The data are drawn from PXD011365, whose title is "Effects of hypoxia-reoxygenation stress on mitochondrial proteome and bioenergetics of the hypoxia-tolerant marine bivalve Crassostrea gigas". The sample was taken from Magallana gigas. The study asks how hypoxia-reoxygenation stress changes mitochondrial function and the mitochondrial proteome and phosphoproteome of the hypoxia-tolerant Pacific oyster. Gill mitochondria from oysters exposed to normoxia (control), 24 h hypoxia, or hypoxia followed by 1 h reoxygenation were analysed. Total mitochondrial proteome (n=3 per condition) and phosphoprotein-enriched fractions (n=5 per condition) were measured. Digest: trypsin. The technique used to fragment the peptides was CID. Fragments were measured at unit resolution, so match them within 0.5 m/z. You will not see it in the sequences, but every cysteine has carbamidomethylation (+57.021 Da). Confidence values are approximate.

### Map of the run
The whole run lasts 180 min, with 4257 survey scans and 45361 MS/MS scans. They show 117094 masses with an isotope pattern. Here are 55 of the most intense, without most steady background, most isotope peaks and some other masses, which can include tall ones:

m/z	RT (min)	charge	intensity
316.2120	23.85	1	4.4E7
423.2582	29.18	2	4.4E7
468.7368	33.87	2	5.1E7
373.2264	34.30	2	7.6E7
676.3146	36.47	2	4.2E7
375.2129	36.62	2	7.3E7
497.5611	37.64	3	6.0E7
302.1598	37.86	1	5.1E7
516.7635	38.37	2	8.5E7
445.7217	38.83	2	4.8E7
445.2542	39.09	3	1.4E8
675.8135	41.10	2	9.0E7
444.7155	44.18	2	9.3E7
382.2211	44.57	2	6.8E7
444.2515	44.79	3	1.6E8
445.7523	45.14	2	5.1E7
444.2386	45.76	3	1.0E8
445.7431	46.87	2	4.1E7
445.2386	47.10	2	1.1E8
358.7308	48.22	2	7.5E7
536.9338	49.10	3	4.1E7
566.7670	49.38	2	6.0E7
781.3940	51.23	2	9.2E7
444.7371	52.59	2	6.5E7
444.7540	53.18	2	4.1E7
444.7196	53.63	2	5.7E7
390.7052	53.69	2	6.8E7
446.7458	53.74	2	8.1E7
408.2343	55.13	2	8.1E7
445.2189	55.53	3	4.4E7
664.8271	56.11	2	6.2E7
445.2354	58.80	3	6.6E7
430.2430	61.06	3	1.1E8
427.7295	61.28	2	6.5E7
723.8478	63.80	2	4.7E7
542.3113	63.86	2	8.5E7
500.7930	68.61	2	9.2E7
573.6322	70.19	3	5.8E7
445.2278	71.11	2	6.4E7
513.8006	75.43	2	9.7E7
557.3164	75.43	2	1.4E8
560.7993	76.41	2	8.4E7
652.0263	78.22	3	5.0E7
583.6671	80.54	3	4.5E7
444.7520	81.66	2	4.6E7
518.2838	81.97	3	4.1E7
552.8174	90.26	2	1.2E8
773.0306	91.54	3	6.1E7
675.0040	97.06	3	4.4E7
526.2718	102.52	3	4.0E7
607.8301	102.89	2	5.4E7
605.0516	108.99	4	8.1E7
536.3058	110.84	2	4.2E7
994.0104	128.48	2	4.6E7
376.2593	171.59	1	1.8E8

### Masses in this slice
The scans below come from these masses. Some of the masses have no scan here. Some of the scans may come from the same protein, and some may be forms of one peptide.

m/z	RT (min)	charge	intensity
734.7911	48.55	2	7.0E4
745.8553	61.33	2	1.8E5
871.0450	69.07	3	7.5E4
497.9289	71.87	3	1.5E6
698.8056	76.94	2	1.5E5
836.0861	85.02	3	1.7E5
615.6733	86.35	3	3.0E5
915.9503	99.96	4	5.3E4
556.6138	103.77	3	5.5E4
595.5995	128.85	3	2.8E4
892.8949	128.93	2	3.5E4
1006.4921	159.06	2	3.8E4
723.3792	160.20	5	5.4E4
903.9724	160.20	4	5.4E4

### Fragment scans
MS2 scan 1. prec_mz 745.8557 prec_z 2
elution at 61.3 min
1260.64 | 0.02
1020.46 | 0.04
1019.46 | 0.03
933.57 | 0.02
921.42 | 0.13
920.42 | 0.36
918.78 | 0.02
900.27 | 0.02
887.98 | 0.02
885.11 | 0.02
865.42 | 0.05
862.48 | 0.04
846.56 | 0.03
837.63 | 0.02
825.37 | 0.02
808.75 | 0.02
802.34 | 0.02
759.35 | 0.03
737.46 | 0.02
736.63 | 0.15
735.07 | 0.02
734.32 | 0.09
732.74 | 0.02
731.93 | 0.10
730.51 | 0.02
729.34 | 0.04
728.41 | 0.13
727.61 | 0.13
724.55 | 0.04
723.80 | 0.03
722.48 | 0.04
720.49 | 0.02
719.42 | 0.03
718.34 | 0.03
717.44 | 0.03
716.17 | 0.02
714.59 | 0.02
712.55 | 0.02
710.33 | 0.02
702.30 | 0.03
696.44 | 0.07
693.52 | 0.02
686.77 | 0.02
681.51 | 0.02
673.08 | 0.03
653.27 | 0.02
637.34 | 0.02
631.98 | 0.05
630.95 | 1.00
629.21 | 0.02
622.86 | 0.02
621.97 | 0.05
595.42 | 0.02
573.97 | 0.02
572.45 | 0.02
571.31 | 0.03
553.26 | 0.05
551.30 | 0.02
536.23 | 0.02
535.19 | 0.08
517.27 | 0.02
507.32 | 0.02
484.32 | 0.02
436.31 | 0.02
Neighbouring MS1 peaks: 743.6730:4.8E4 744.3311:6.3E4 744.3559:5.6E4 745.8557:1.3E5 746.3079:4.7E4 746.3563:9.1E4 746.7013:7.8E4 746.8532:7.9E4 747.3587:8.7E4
Assignments:
m/z 920.42: y8
m/z 1019.46: y9 +V
m/z 1260.64: y12 +PGS
m/z 630.95: y12++
m/z 571.31: b6
m/z 553.26: b6-H2O
m/z 736.63: precursor-H2O++
m/z 921.42: y8 13C
Top hit: ETPGSVPVEEMTSK
Reliability: 80%
Source protein: type I protein arginine methyltransferase (CGI_10014628, K1PH31, Magallana gigas), if the peptide is right

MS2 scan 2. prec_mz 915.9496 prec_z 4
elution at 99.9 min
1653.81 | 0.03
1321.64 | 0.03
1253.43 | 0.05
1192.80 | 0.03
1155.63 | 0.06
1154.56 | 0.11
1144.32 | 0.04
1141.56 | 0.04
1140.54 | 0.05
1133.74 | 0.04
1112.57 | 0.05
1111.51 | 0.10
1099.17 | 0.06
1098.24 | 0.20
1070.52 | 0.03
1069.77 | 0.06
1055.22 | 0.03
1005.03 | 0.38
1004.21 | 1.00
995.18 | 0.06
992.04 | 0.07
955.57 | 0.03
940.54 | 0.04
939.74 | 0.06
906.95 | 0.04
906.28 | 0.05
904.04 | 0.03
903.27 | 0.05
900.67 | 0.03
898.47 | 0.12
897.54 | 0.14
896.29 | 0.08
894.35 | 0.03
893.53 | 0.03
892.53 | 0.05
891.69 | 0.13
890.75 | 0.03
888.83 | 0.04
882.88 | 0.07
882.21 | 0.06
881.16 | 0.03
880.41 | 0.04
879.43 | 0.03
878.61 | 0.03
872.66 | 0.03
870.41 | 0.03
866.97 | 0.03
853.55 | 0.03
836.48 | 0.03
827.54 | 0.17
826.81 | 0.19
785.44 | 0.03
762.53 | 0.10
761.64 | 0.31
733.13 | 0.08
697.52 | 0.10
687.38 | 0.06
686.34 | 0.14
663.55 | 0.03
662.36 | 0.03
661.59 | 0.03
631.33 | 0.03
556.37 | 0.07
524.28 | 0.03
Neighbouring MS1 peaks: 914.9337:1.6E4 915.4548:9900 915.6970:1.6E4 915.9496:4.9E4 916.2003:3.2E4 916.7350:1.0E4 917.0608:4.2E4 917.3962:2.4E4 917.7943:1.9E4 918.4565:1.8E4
Assignments: nothing assigned
Top hit: no confident match

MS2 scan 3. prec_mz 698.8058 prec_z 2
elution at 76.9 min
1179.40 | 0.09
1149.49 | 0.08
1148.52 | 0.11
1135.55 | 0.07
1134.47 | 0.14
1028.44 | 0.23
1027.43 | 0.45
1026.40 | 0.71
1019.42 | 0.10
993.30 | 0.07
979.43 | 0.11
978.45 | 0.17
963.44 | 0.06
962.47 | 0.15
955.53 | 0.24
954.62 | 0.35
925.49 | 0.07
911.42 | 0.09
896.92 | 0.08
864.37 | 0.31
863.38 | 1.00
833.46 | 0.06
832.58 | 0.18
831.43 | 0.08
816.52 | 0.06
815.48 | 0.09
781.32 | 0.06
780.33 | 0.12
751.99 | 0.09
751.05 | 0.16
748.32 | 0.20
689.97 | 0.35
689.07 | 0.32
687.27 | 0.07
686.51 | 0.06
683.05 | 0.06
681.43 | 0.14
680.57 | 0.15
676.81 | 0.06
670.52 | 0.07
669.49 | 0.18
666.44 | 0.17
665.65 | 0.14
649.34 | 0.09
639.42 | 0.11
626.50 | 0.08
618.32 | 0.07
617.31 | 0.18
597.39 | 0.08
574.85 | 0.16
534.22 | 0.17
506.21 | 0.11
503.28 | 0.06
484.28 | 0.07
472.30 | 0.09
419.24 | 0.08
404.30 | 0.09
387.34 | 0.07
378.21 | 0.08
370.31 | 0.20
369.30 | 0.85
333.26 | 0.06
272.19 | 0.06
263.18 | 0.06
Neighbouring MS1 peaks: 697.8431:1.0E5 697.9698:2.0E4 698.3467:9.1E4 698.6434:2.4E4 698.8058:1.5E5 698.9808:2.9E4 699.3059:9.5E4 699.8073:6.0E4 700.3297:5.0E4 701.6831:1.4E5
Assignments:
m/z 333.26: y3 +DAK
m/z 404.30: y4 +A
m/z 503.28: y5 +V
m/z 617.31: y6 +N
m/z 748.32: y7 +M
m/z 863.38: y8 +D
m/z 962.47: y9 +V
m/z 1019.42: y10 +G
m/z 1134.47: y11 +D
m/z 263.18: b2 +FD
m/z 378.21: b3 +D
m/z 534.22: b5 +GV
m/z 649.34: b6 +D
m/z 780.33: b7 +M
m/z 993.30: b9 +NV
m/z 1179.40: b11 +AD
m/z 506.21: a5
m/z 689.97: precursor-H2O++
m/z 618.32: y6 13C
m/z 781.32: b7 13C
m/z 864.37: y8 13C
m/z 963.44: y9 13C
m/z 1135.55: y11 13C
Top hit: FDDGVDMNVADAK
Reliability: 99%
Source protein: Caspase-7 (CGI_10023427, K1QSW8, Magallana gigas)

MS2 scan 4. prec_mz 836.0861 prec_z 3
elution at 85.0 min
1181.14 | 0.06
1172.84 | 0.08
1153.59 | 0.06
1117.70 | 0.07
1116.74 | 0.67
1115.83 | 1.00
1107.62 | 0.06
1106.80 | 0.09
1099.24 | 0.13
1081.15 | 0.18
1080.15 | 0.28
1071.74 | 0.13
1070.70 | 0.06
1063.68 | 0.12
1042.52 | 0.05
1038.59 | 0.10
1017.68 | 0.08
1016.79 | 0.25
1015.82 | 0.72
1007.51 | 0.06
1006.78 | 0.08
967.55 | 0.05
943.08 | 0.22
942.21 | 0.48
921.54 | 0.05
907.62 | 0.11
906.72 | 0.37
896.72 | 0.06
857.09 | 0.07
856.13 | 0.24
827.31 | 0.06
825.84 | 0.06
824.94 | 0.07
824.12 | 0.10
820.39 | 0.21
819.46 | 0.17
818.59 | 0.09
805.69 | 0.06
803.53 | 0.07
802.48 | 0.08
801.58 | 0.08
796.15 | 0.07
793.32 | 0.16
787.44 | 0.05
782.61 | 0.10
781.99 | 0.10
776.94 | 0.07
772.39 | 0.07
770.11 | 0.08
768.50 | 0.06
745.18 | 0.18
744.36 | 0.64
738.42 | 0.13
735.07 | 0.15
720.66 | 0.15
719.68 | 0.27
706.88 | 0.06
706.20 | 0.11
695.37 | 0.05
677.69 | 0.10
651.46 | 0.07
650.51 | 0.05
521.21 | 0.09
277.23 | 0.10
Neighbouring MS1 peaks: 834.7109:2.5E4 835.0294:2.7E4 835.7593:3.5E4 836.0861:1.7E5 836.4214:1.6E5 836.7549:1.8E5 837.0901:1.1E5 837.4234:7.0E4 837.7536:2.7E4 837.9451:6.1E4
Assignments:
m/z 967.55: y9
m/z 1038.59: y10 +A
m/z 1153.59: y11 +D
m/z 719.68: y13++ +RK
m/z 776.94: y14++ +D
m/z 827.31: y15++ +T
m/z 856.13: y16++ +G
m/z 906.72: y17++ +T
m/z 942.21: y18++ +A
m/z 1015.82: y19++ +F
m/z 1080.15: y20++ +E
m/z 1115.83: y21++ +A
m/z 744.36: y21+++
m/z 277.23: b2 +YL
m/z 695.37: b6
m/z 735.07: b13++
m/z 1063.68: b20++
m/z 1099.24: b21++ +A
m/z 818.59: y15-H2O++
m/z 677.69: b12++ or y19+++
Top hit: YLAEFATGTDRKDAAESSLVAYK
Reliability: 99%
Source protein: 14-3-3 protein epsilon (CGI_10024268, K1R5F2, Magallana gigas)

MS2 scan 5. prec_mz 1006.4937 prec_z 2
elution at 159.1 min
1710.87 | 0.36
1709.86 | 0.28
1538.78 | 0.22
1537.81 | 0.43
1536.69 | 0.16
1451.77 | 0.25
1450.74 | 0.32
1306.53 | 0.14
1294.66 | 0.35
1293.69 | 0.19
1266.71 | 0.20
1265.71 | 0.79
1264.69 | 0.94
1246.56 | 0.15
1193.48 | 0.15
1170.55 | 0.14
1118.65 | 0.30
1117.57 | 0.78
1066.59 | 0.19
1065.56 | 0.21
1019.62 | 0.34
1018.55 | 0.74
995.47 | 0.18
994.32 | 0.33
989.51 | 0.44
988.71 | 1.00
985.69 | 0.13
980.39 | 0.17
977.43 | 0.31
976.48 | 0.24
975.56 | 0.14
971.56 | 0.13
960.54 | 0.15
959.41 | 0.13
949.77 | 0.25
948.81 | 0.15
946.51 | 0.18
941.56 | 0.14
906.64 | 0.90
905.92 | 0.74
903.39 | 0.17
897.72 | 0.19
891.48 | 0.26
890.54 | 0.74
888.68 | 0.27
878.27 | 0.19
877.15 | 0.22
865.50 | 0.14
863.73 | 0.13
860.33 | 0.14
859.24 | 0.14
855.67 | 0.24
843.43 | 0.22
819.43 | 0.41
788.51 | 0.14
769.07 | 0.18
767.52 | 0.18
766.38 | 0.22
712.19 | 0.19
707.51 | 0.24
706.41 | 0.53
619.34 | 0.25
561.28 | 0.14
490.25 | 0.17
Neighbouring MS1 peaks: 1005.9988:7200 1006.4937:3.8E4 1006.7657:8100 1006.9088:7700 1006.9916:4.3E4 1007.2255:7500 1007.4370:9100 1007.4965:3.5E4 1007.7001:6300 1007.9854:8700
Assignments:
m/z 490.25: y4
m/z 619.34: y5 +E
m/z 706.41: y6 +S
m/z 819.43: y7 +L
m/z 890.54: y8 +A
m/z 1018.55: y9 +Q
m/z 1117.57: y10 +V
m/z 1264.69: y11 +F
m/z 1450.74: y12 +W
m/z 1537.81: y13 +S
m/z 1709.86: y15 +N(+0.98)G
m/z 855.67: y15++
m/z 905.92: y16++ +T
m/z 994.32: b9
m/z 1193.48: b11 +QA
m/z 1306.53: b12 +L
m/z 976.48: b9-H2O
m/z 977.43: b9-NH3
m/z 707.51: y6 13C
m/z 891.48: y8 13C
m/z 995.47: b9 13C
m/z 1019.62: y9 13C
m/z 1118.65: y10 13C
m/z 1265.71: y11 13C
m/z 1451.77: y12 13C
m/z 1538.78: y13 13C
m/z 1710.87: y15 13C
Top hit: NSTN(+0.98)GSWFVQALSEVLMK
Reliability: 80%
Source protein: Caspase-7 (CGI_10023427, K1QSW8, Magallana gigas), if the peptide is right

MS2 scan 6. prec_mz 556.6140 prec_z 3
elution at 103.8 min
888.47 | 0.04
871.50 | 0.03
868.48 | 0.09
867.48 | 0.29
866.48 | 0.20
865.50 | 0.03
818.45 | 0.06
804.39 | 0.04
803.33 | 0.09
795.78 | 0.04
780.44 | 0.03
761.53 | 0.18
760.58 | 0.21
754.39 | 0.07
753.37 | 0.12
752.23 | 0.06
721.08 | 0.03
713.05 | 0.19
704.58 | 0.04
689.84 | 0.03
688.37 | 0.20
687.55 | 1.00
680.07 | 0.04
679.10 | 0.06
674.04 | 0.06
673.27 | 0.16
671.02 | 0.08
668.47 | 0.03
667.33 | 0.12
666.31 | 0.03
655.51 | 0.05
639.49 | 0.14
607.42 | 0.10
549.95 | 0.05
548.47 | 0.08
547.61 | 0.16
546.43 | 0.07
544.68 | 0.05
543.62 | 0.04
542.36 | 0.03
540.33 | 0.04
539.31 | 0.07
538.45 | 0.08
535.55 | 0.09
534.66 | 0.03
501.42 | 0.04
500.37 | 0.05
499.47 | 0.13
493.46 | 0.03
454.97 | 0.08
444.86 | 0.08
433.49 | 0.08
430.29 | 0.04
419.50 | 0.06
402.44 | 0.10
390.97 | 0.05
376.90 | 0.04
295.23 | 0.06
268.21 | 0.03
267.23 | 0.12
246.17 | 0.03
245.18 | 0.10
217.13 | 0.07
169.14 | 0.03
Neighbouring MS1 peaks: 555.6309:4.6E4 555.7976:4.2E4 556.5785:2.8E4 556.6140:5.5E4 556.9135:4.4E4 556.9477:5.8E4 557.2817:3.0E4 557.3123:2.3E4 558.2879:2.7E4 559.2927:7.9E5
Assignments:
m/z 760.58: y7
m/z 888.47: y8 +Q
m/z 444.86: y8++
m/z 538.45: b4
m/z 667.33: b5 +E
m/z 780.44: b6 +L
m/z 639.49: a5
m/z 668.47: b5 13C
Top hit: FYINELQGDDLVNK
Reliability: 90%
Source protein: NADPH:adrenodoxin oxidoreductase, mitochondrial (CGI_10019176, K1QKS3, Magallana gigas)

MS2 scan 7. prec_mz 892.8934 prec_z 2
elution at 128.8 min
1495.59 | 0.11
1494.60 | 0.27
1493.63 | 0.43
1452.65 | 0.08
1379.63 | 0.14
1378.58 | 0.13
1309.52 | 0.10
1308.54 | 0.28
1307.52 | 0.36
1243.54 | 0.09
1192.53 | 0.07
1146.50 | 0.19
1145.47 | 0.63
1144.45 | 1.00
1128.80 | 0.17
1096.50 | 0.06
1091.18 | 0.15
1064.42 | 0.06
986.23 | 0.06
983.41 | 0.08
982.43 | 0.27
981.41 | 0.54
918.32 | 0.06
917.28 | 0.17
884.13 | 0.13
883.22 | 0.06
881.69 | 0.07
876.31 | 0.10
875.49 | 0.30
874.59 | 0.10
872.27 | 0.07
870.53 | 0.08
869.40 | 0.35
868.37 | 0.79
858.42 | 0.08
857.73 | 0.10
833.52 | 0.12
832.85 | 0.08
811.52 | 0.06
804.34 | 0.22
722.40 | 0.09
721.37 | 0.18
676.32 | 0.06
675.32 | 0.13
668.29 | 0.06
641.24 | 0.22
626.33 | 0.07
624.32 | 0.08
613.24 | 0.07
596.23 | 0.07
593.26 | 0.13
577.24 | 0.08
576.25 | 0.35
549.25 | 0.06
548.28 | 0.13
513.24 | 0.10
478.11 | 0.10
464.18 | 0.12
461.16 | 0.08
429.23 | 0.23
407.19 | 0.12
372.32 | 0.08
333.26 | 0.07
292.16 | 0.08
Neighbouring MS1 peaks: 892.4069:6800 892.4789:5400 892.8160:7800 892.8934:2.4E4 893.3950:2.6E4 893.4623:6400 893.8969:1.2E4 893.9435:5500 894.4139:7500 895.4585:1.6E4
Assignments:
m/z 333.26: y3 +ADK
m/z 464.18: y4 +M
m/z 593.26: y5 +E
m/z 721.37: y6 +Q
m/z 868.37: y7 +F
m/z 981.41: y8 +I
m/z 1144.45: y9 +Y
m/z 1307.52: y10 +Y
m/z 1378.58: y11 +A
m/z 1493.63: y12 +D
m/z 811.52: y13++ +Q
m/z 292.16: b2 +YQ
m/z 407.19: b3 +D
m/z 478.11: b4 +A
m/z 641.24: b5 +Y
m/z 804.34: b6 +Y
m/z 917.28: b7 +I
m/z 1064.42: b8 +F
m/z 1192.53: b9 +Q
m/z 1452.65: b11 +EM
m/z 576.25: y5-NH3
m/z 461.16: b4-NH3
m/z 624.32: b5-NH3
m/z 613.24: a5
m/z 884.13: precursor-H2O++
m/z 577.24: y5-NH3 13C
m/z 722.40: y6 13C
m/z 869.40: y7 13C
m/z 918.32: b7 13C
m/z 982.43: y8 13C
m/z 1145.47: y9 13C
m/z 1308.54: y10 13C
m/z 1379.63: y11 13C
m/z 1494.60: y12 13C
Top hit: YQDAYYIFQEMADK
Reliability: 99%
Source protein: Coatomer subunit epsilon (A0A8W8HRP2, Magallana gigas)

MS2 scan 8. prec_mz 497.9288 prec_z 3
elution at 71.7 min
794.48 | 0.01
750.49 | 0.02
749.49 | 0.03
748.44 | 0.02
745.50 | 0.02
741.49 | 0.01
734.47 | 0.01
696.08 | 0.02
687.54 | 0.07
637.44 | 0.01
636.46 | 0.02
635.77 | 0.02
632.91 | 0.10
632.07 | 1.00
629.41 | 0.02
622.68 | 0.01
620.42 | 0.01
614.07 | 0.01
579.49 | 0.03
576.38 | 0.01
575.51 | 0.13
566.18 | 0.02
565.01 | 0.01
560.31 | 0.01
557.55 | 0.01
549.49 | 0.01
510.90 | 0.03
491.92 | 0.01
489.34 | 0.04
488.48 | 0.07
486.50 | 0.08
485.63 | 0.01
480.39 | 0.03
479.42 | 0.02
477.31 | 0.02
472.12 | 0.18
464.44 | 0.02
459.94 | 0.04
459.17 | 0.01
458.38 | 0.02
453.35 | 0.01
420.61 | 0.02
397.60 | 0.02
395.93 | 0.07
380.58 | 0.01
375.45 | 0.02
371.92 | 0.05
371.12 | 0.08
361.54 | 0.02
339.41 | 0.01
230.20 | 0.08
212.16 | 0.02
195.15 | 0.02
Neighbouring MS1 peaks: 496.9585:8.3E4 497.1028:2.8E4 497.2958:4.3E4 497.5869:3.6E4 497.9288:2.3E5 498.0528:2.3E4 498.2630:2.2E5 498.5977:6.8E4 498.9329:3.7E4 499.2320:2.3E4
Assignments:
m/z 395.93: y6++
m/z 510.90: y8++ +TE
m/z 575.51: y9++ +E
m/z 632.07: y10++ +I
m/z 696.08: y11++ +Q
m/z 230.20: b2 +TQ
m/z 472.12: b4 or b8++
Top hit: TQIETELKEICK
Reliability: 99%
Source protein: 14-3-3 protein epsilon (CGI_10024268, K1R5F2, Magallana gigas)

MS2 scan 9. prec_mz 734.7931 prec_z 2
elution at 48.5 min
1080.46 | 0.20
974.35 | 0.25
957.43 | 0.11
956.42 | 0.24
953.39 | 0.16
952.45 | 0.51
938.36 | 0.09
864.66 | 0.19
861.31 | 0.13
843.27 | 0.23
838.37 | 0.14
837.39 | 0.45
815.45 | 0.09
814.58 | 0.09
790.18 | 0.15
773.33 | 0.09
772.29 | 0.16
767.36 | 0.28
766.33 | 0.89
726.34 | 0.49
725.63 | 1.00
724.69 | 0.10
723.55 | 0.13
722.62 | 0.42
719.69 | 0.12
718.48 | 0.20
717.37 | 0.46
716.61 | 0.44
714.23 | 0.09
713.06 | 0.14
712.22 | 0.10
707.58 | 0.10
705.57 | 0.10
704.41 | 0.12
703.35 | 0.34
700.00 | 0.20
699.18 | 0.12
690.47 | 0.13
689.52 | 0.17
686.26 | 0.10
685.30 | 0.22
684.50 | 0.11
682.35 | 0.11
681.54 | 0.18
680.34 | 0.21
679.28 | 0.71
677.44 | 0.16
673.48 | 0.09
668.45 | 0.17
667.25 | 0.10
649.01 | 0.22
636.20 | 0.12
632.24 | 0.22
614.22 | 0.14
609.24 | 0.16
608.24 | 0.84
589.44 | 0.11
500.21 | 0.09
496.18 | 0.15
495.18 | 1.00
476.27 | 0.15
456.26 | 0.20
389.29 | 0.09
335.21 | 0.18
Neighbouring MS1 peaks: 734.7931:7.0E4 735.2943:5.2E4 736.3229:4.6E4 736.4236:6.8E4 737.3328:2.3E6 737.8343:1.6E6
Assignments:
m/z 335.21: y2 +CR
m/z 495.18: y3 +C
m/z 608.24: y4 +L
m/z 679.28: y5 +A
m/z 766.33: y6 +S
m/z 837.39: y7 +A
m/z 952.45: y8 +D
m/z 1080.46: y9 +Q
m/z 649.01: y11++ +TD
m/z 677.44: y12++ +G
m/z 632.24: b6
m/z 703.35: b7 +A
m/z 790.18: b8 +S
m/z 861.31: b9 +A
m/z 974.35: b10 +L
m/z 500.21: b5-NH3
m/z 614.22: b6-H2O
m/z 685.30: b7-H2O
m/z 772.29: b8-H2O
m/z 843.27: b9-H2O
m/z 956.42: b10-H2O
m/z 725.63: precursor-H2O++
m/z 496.18: y3 13C
m/z 609.24: y4 13C
m/z 680.34: y5 13C
m/z 704.41: b7 13C
m/z 767.36: y6 13C
m/z 773.33: b8-H2O 13C
m/z 838.37: y7 13C
m/z 953.39: y8 13C
m/z 957.43: b10-H2O 13C
Top hit: N(+0.98)GTDQDASALCCR
Reliability: 98%
Source protein: Caspase-7 (CGI_10023427, K1QSW8, Magallana gigas)

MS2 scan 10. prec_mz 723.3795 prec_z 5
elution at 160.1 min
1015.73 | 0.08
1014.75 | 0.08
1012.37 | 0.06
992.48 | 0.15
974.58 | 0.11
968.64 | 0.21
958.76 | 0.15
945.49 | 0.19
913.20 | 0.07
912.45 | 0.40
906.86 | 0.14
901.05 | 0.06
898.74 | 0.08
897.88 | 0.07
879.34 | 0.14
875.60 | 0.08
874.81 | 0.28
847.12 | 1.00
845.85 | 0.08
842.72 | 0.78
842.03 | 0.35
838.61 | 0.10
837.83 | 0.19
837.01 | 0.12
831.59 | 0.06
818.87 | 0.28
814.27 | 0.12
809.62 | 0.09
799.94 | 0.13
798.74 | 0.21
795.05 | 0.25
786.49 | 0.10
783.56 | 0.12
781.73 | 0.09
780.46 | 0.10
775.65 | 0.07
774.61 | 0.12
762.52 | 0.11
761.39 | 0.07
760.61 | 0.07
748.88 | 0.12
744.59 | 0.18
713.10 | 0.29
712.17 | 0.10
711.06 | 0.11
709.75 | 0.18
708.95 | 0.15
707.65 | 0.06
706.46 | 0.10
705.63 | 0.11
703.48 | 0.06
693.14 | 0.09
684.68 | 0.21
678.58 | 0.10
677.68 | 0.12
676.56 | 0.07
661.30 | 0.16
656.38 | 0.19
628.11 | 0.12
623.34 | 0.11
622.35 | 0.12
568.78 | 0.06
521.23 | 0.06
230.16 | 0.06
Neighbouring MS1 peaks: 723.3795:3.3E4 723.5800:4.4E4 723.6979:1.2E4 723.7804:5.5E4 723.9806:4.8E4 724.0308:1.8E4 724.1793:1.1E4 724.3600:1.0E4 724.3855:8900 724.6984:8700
Assignments:
m/z 521.23: y5
m/z 622.35: y6 +T
m/z 780.46: y8 +SA
m/z 879.34: y9 +V
m/z 992.48: y10 +I
m/z 230.16: b2 +TQ
m/z 795.05: b13++
m/z 901.05: b15++ +VL
m/z 958.76: b16++ +D
m/z 837.01: b21+++
m/z 912.45: b23+++ +LI
m/z 897.88: y17-H2O++
m/z 842.03: y23-H2O+++
m/z 974.58: y10-H2O or b25+++
Top hit: TQIETELKEICKDVLDILDNHLIVSATTGESK
Reliability: 90%
Source protein: 14-3-3 protein epsilon (CGI_10024268, K1R5F2, Magallana gigas)

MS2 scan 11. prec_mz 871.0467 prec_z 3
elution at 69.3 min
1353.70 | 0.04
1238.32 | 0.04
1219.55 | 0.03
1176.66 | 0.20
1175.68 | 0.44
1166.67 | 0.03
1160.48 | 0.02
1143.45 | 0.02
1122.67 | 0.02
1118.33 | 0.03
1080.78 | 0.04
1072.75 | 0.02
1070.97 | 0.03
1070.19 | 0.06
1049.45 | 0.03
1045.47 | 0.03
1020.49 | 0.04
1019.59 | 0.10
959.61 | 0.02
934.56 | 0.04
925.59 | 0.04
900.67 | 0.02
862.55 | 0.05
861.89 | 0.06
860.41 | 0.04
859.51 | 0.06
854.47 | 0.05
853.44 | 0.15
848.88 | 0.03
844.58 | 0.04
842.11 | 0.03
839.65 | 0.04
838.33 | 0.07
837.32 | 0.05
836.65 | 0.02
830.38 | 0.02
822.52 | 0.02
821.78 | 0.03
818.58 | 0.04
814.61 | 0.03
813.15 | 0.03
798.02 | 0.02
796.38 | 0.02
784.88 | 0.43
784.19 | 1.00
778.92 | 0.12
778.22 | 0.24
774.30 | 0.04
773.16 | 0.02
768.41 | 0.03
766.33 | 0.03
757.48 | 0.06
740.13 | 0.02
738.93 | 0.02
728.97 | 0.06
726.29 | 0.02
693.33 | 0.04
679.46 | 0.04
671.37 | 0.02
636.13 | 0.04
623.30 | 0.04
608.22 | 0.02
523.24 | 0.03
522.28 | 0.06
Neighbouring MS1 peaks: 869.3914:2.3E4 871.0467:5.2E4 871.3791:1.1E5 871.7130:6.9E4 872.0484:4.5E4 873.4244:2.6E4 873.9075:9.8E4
Assignments:
m/z 608.22: y4
m/z 837.32: y7 +ASA
m/z 1353.70: y12
m/z 1019.59: y18++
m/z 1175.68: y21++ +PNT
m/z 784.19: y21+++
m/z 1143.45: b10
m/z 778.22: y21-H2O+++
Top hit: FNPNTGLNERN(+0.98)GTDQDASALCCR
Reliability: 90%
Source protein: Caspase-7 (CGI_10023427, K1QSW8, Magallana gigas)

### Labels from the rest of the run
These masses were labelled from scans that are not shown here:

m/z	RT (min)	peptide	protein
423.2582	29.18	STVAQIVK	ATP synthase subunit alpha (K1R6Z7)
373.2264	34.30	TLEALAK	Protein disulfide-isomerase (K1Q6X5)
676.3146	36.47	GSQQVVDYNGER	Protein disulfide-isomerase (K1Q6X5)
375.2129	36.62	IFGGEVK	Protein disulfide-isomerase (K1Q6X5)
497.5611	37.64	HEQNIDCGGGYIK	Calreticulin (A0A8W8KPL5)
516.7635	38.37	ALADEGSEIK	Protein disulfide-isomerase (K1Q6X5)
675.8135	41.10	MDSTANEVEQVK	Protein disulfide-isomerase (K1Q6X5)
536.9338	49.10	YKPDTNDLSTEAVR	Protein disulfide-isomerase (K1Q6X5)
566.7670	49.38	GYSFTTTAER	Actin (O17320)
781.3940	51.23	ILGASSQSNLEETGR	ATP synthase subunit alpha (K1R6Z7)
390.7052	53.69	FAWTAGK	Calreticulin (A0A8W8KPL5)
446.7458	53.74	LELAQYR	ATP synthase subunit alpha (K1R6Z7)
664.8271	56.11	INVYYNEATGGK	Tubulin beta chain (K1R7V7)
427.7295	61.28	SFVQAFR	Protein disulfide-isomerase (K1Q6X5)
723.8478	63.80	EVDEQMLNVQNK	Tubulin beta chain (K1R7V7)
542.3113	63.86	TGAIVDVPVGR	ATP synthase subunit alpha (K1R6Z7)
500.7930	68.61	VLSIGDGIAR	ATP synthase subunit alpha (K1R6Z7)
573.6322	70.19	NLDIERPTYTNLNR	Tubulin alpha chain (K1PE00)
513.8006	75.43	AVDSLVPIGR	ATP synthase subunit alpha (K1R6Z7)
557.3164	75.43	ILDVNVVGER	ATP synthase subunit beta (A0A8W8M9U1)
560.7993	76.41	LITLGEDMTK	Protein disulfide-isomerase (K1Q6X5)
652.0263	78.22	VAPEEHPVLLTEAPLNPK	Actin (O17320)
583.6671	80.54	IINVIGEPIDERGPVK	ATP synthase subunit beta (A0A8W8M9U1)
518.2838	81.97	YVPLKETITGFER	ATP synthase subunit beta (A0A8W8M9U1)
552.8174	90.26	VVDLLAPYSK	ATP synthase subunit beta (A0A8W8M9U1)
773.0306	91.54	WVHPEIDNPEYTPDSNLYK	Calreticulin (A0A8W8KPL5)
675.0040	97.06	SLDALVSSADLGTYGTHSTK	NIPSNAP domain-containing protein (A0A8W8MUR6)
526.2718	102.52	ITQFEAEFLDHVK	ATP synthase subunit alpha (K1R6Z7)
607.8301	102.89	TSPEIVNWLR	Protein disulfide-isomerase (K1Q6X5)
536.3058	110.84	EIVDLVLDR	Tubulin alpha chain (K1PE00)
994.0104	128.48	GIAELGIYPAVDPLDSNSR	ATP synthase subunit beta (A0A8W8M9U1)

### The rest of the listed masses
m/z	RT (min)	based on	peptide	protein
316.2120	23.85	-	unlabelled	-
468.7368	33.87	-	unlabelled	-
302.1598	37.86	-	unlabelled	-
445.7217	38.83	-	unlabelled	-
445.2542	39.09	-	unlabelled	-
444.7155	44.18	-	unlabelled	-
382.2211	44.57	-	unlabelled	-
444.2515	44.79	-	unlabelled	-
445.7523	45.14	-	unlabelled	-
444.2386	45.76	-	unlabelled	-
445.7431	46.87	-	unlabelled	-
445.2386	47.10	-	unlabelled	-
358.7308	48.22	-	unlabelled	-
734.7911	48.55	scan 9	N(+0.98)GTDQDASALCCR	Caspase-7 (K1QSW8)
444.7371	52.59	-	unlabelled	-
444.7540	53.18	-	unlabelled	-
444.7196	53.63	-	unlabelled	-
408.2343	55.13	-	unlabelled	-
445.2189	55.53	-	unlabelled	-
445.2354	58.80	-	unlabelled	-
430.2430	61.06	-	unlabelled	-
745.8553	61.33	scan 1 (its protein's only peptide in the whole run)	ETPGSVPVEEMTSK (uncertain)	type I protein arginine methyltransferase (K1PH31), if the peptide is right (rests on one peptide)
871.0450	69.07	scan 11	FNPNTGLNERN(+0.98)GTDQDASALCCR	Caspase-7 (K1QSW8)
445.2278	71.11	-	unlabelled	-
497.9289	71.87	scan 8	TQIETELKEICK	14-3-3 protein epsilon (K1R5F2)
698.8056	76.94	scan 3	FDDGVDMNVADAK	Caspase-7 (K1QSW8)
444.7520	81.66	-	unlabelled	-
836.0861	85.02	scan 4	YLAEFATGTDRKDAAESSLVAYK	14-3-3 protein epsilon (K1R5F2)
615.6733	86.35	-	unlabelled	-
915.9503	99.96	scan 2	unlabelled	-
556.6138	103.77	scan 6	FYINELQGDDLVNK	NADPH:adrenodoxin oxidoreductase, mitochondrial (K1QKS3)
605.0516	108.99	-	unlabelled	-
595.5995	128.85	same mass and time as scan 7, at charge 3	YQDAYYIFQEMADK	Coatomer subunit epsilon (A0A8W8HRP2)
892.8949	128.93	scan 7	YQDAYYIFQEMADK	Coatomer subunit epsilon (A0A8W8HRP2)
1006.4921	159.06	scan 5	NSTN(+0.98)GSWFVQALSEVLMK (uncertain)	Caspase-7 (K1QSW8), if the peptide is right
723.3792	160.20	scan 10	TQIETELKEICKDVLDILDNHLIVSATTGESK	14-3-3 protein epsilon (K1R5F2)
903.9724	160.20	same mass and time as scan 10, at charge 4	TQIETELKEICKDVLDILDNHLIVSATTGESK	14-3-3 protein epsilon (K1R5F2)
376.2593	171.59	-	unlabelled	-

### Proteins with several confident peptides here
- Scans 3, 9 and 11: 3 peptides of Caspase-7 (CGI_10023427, K1QSW8, Magallana gigas). These scans cover residues 77-99 and 190-202 of its 307 residues. Scan 5 may belong here too.
- Scans 4, 8 and 10: 3 peptides of 14-3-3 protein epsilon (CGI_10024268, K1R5F2, Magallana gigas). These scans cover residues 87-118 and 131-153 of its 256 residues.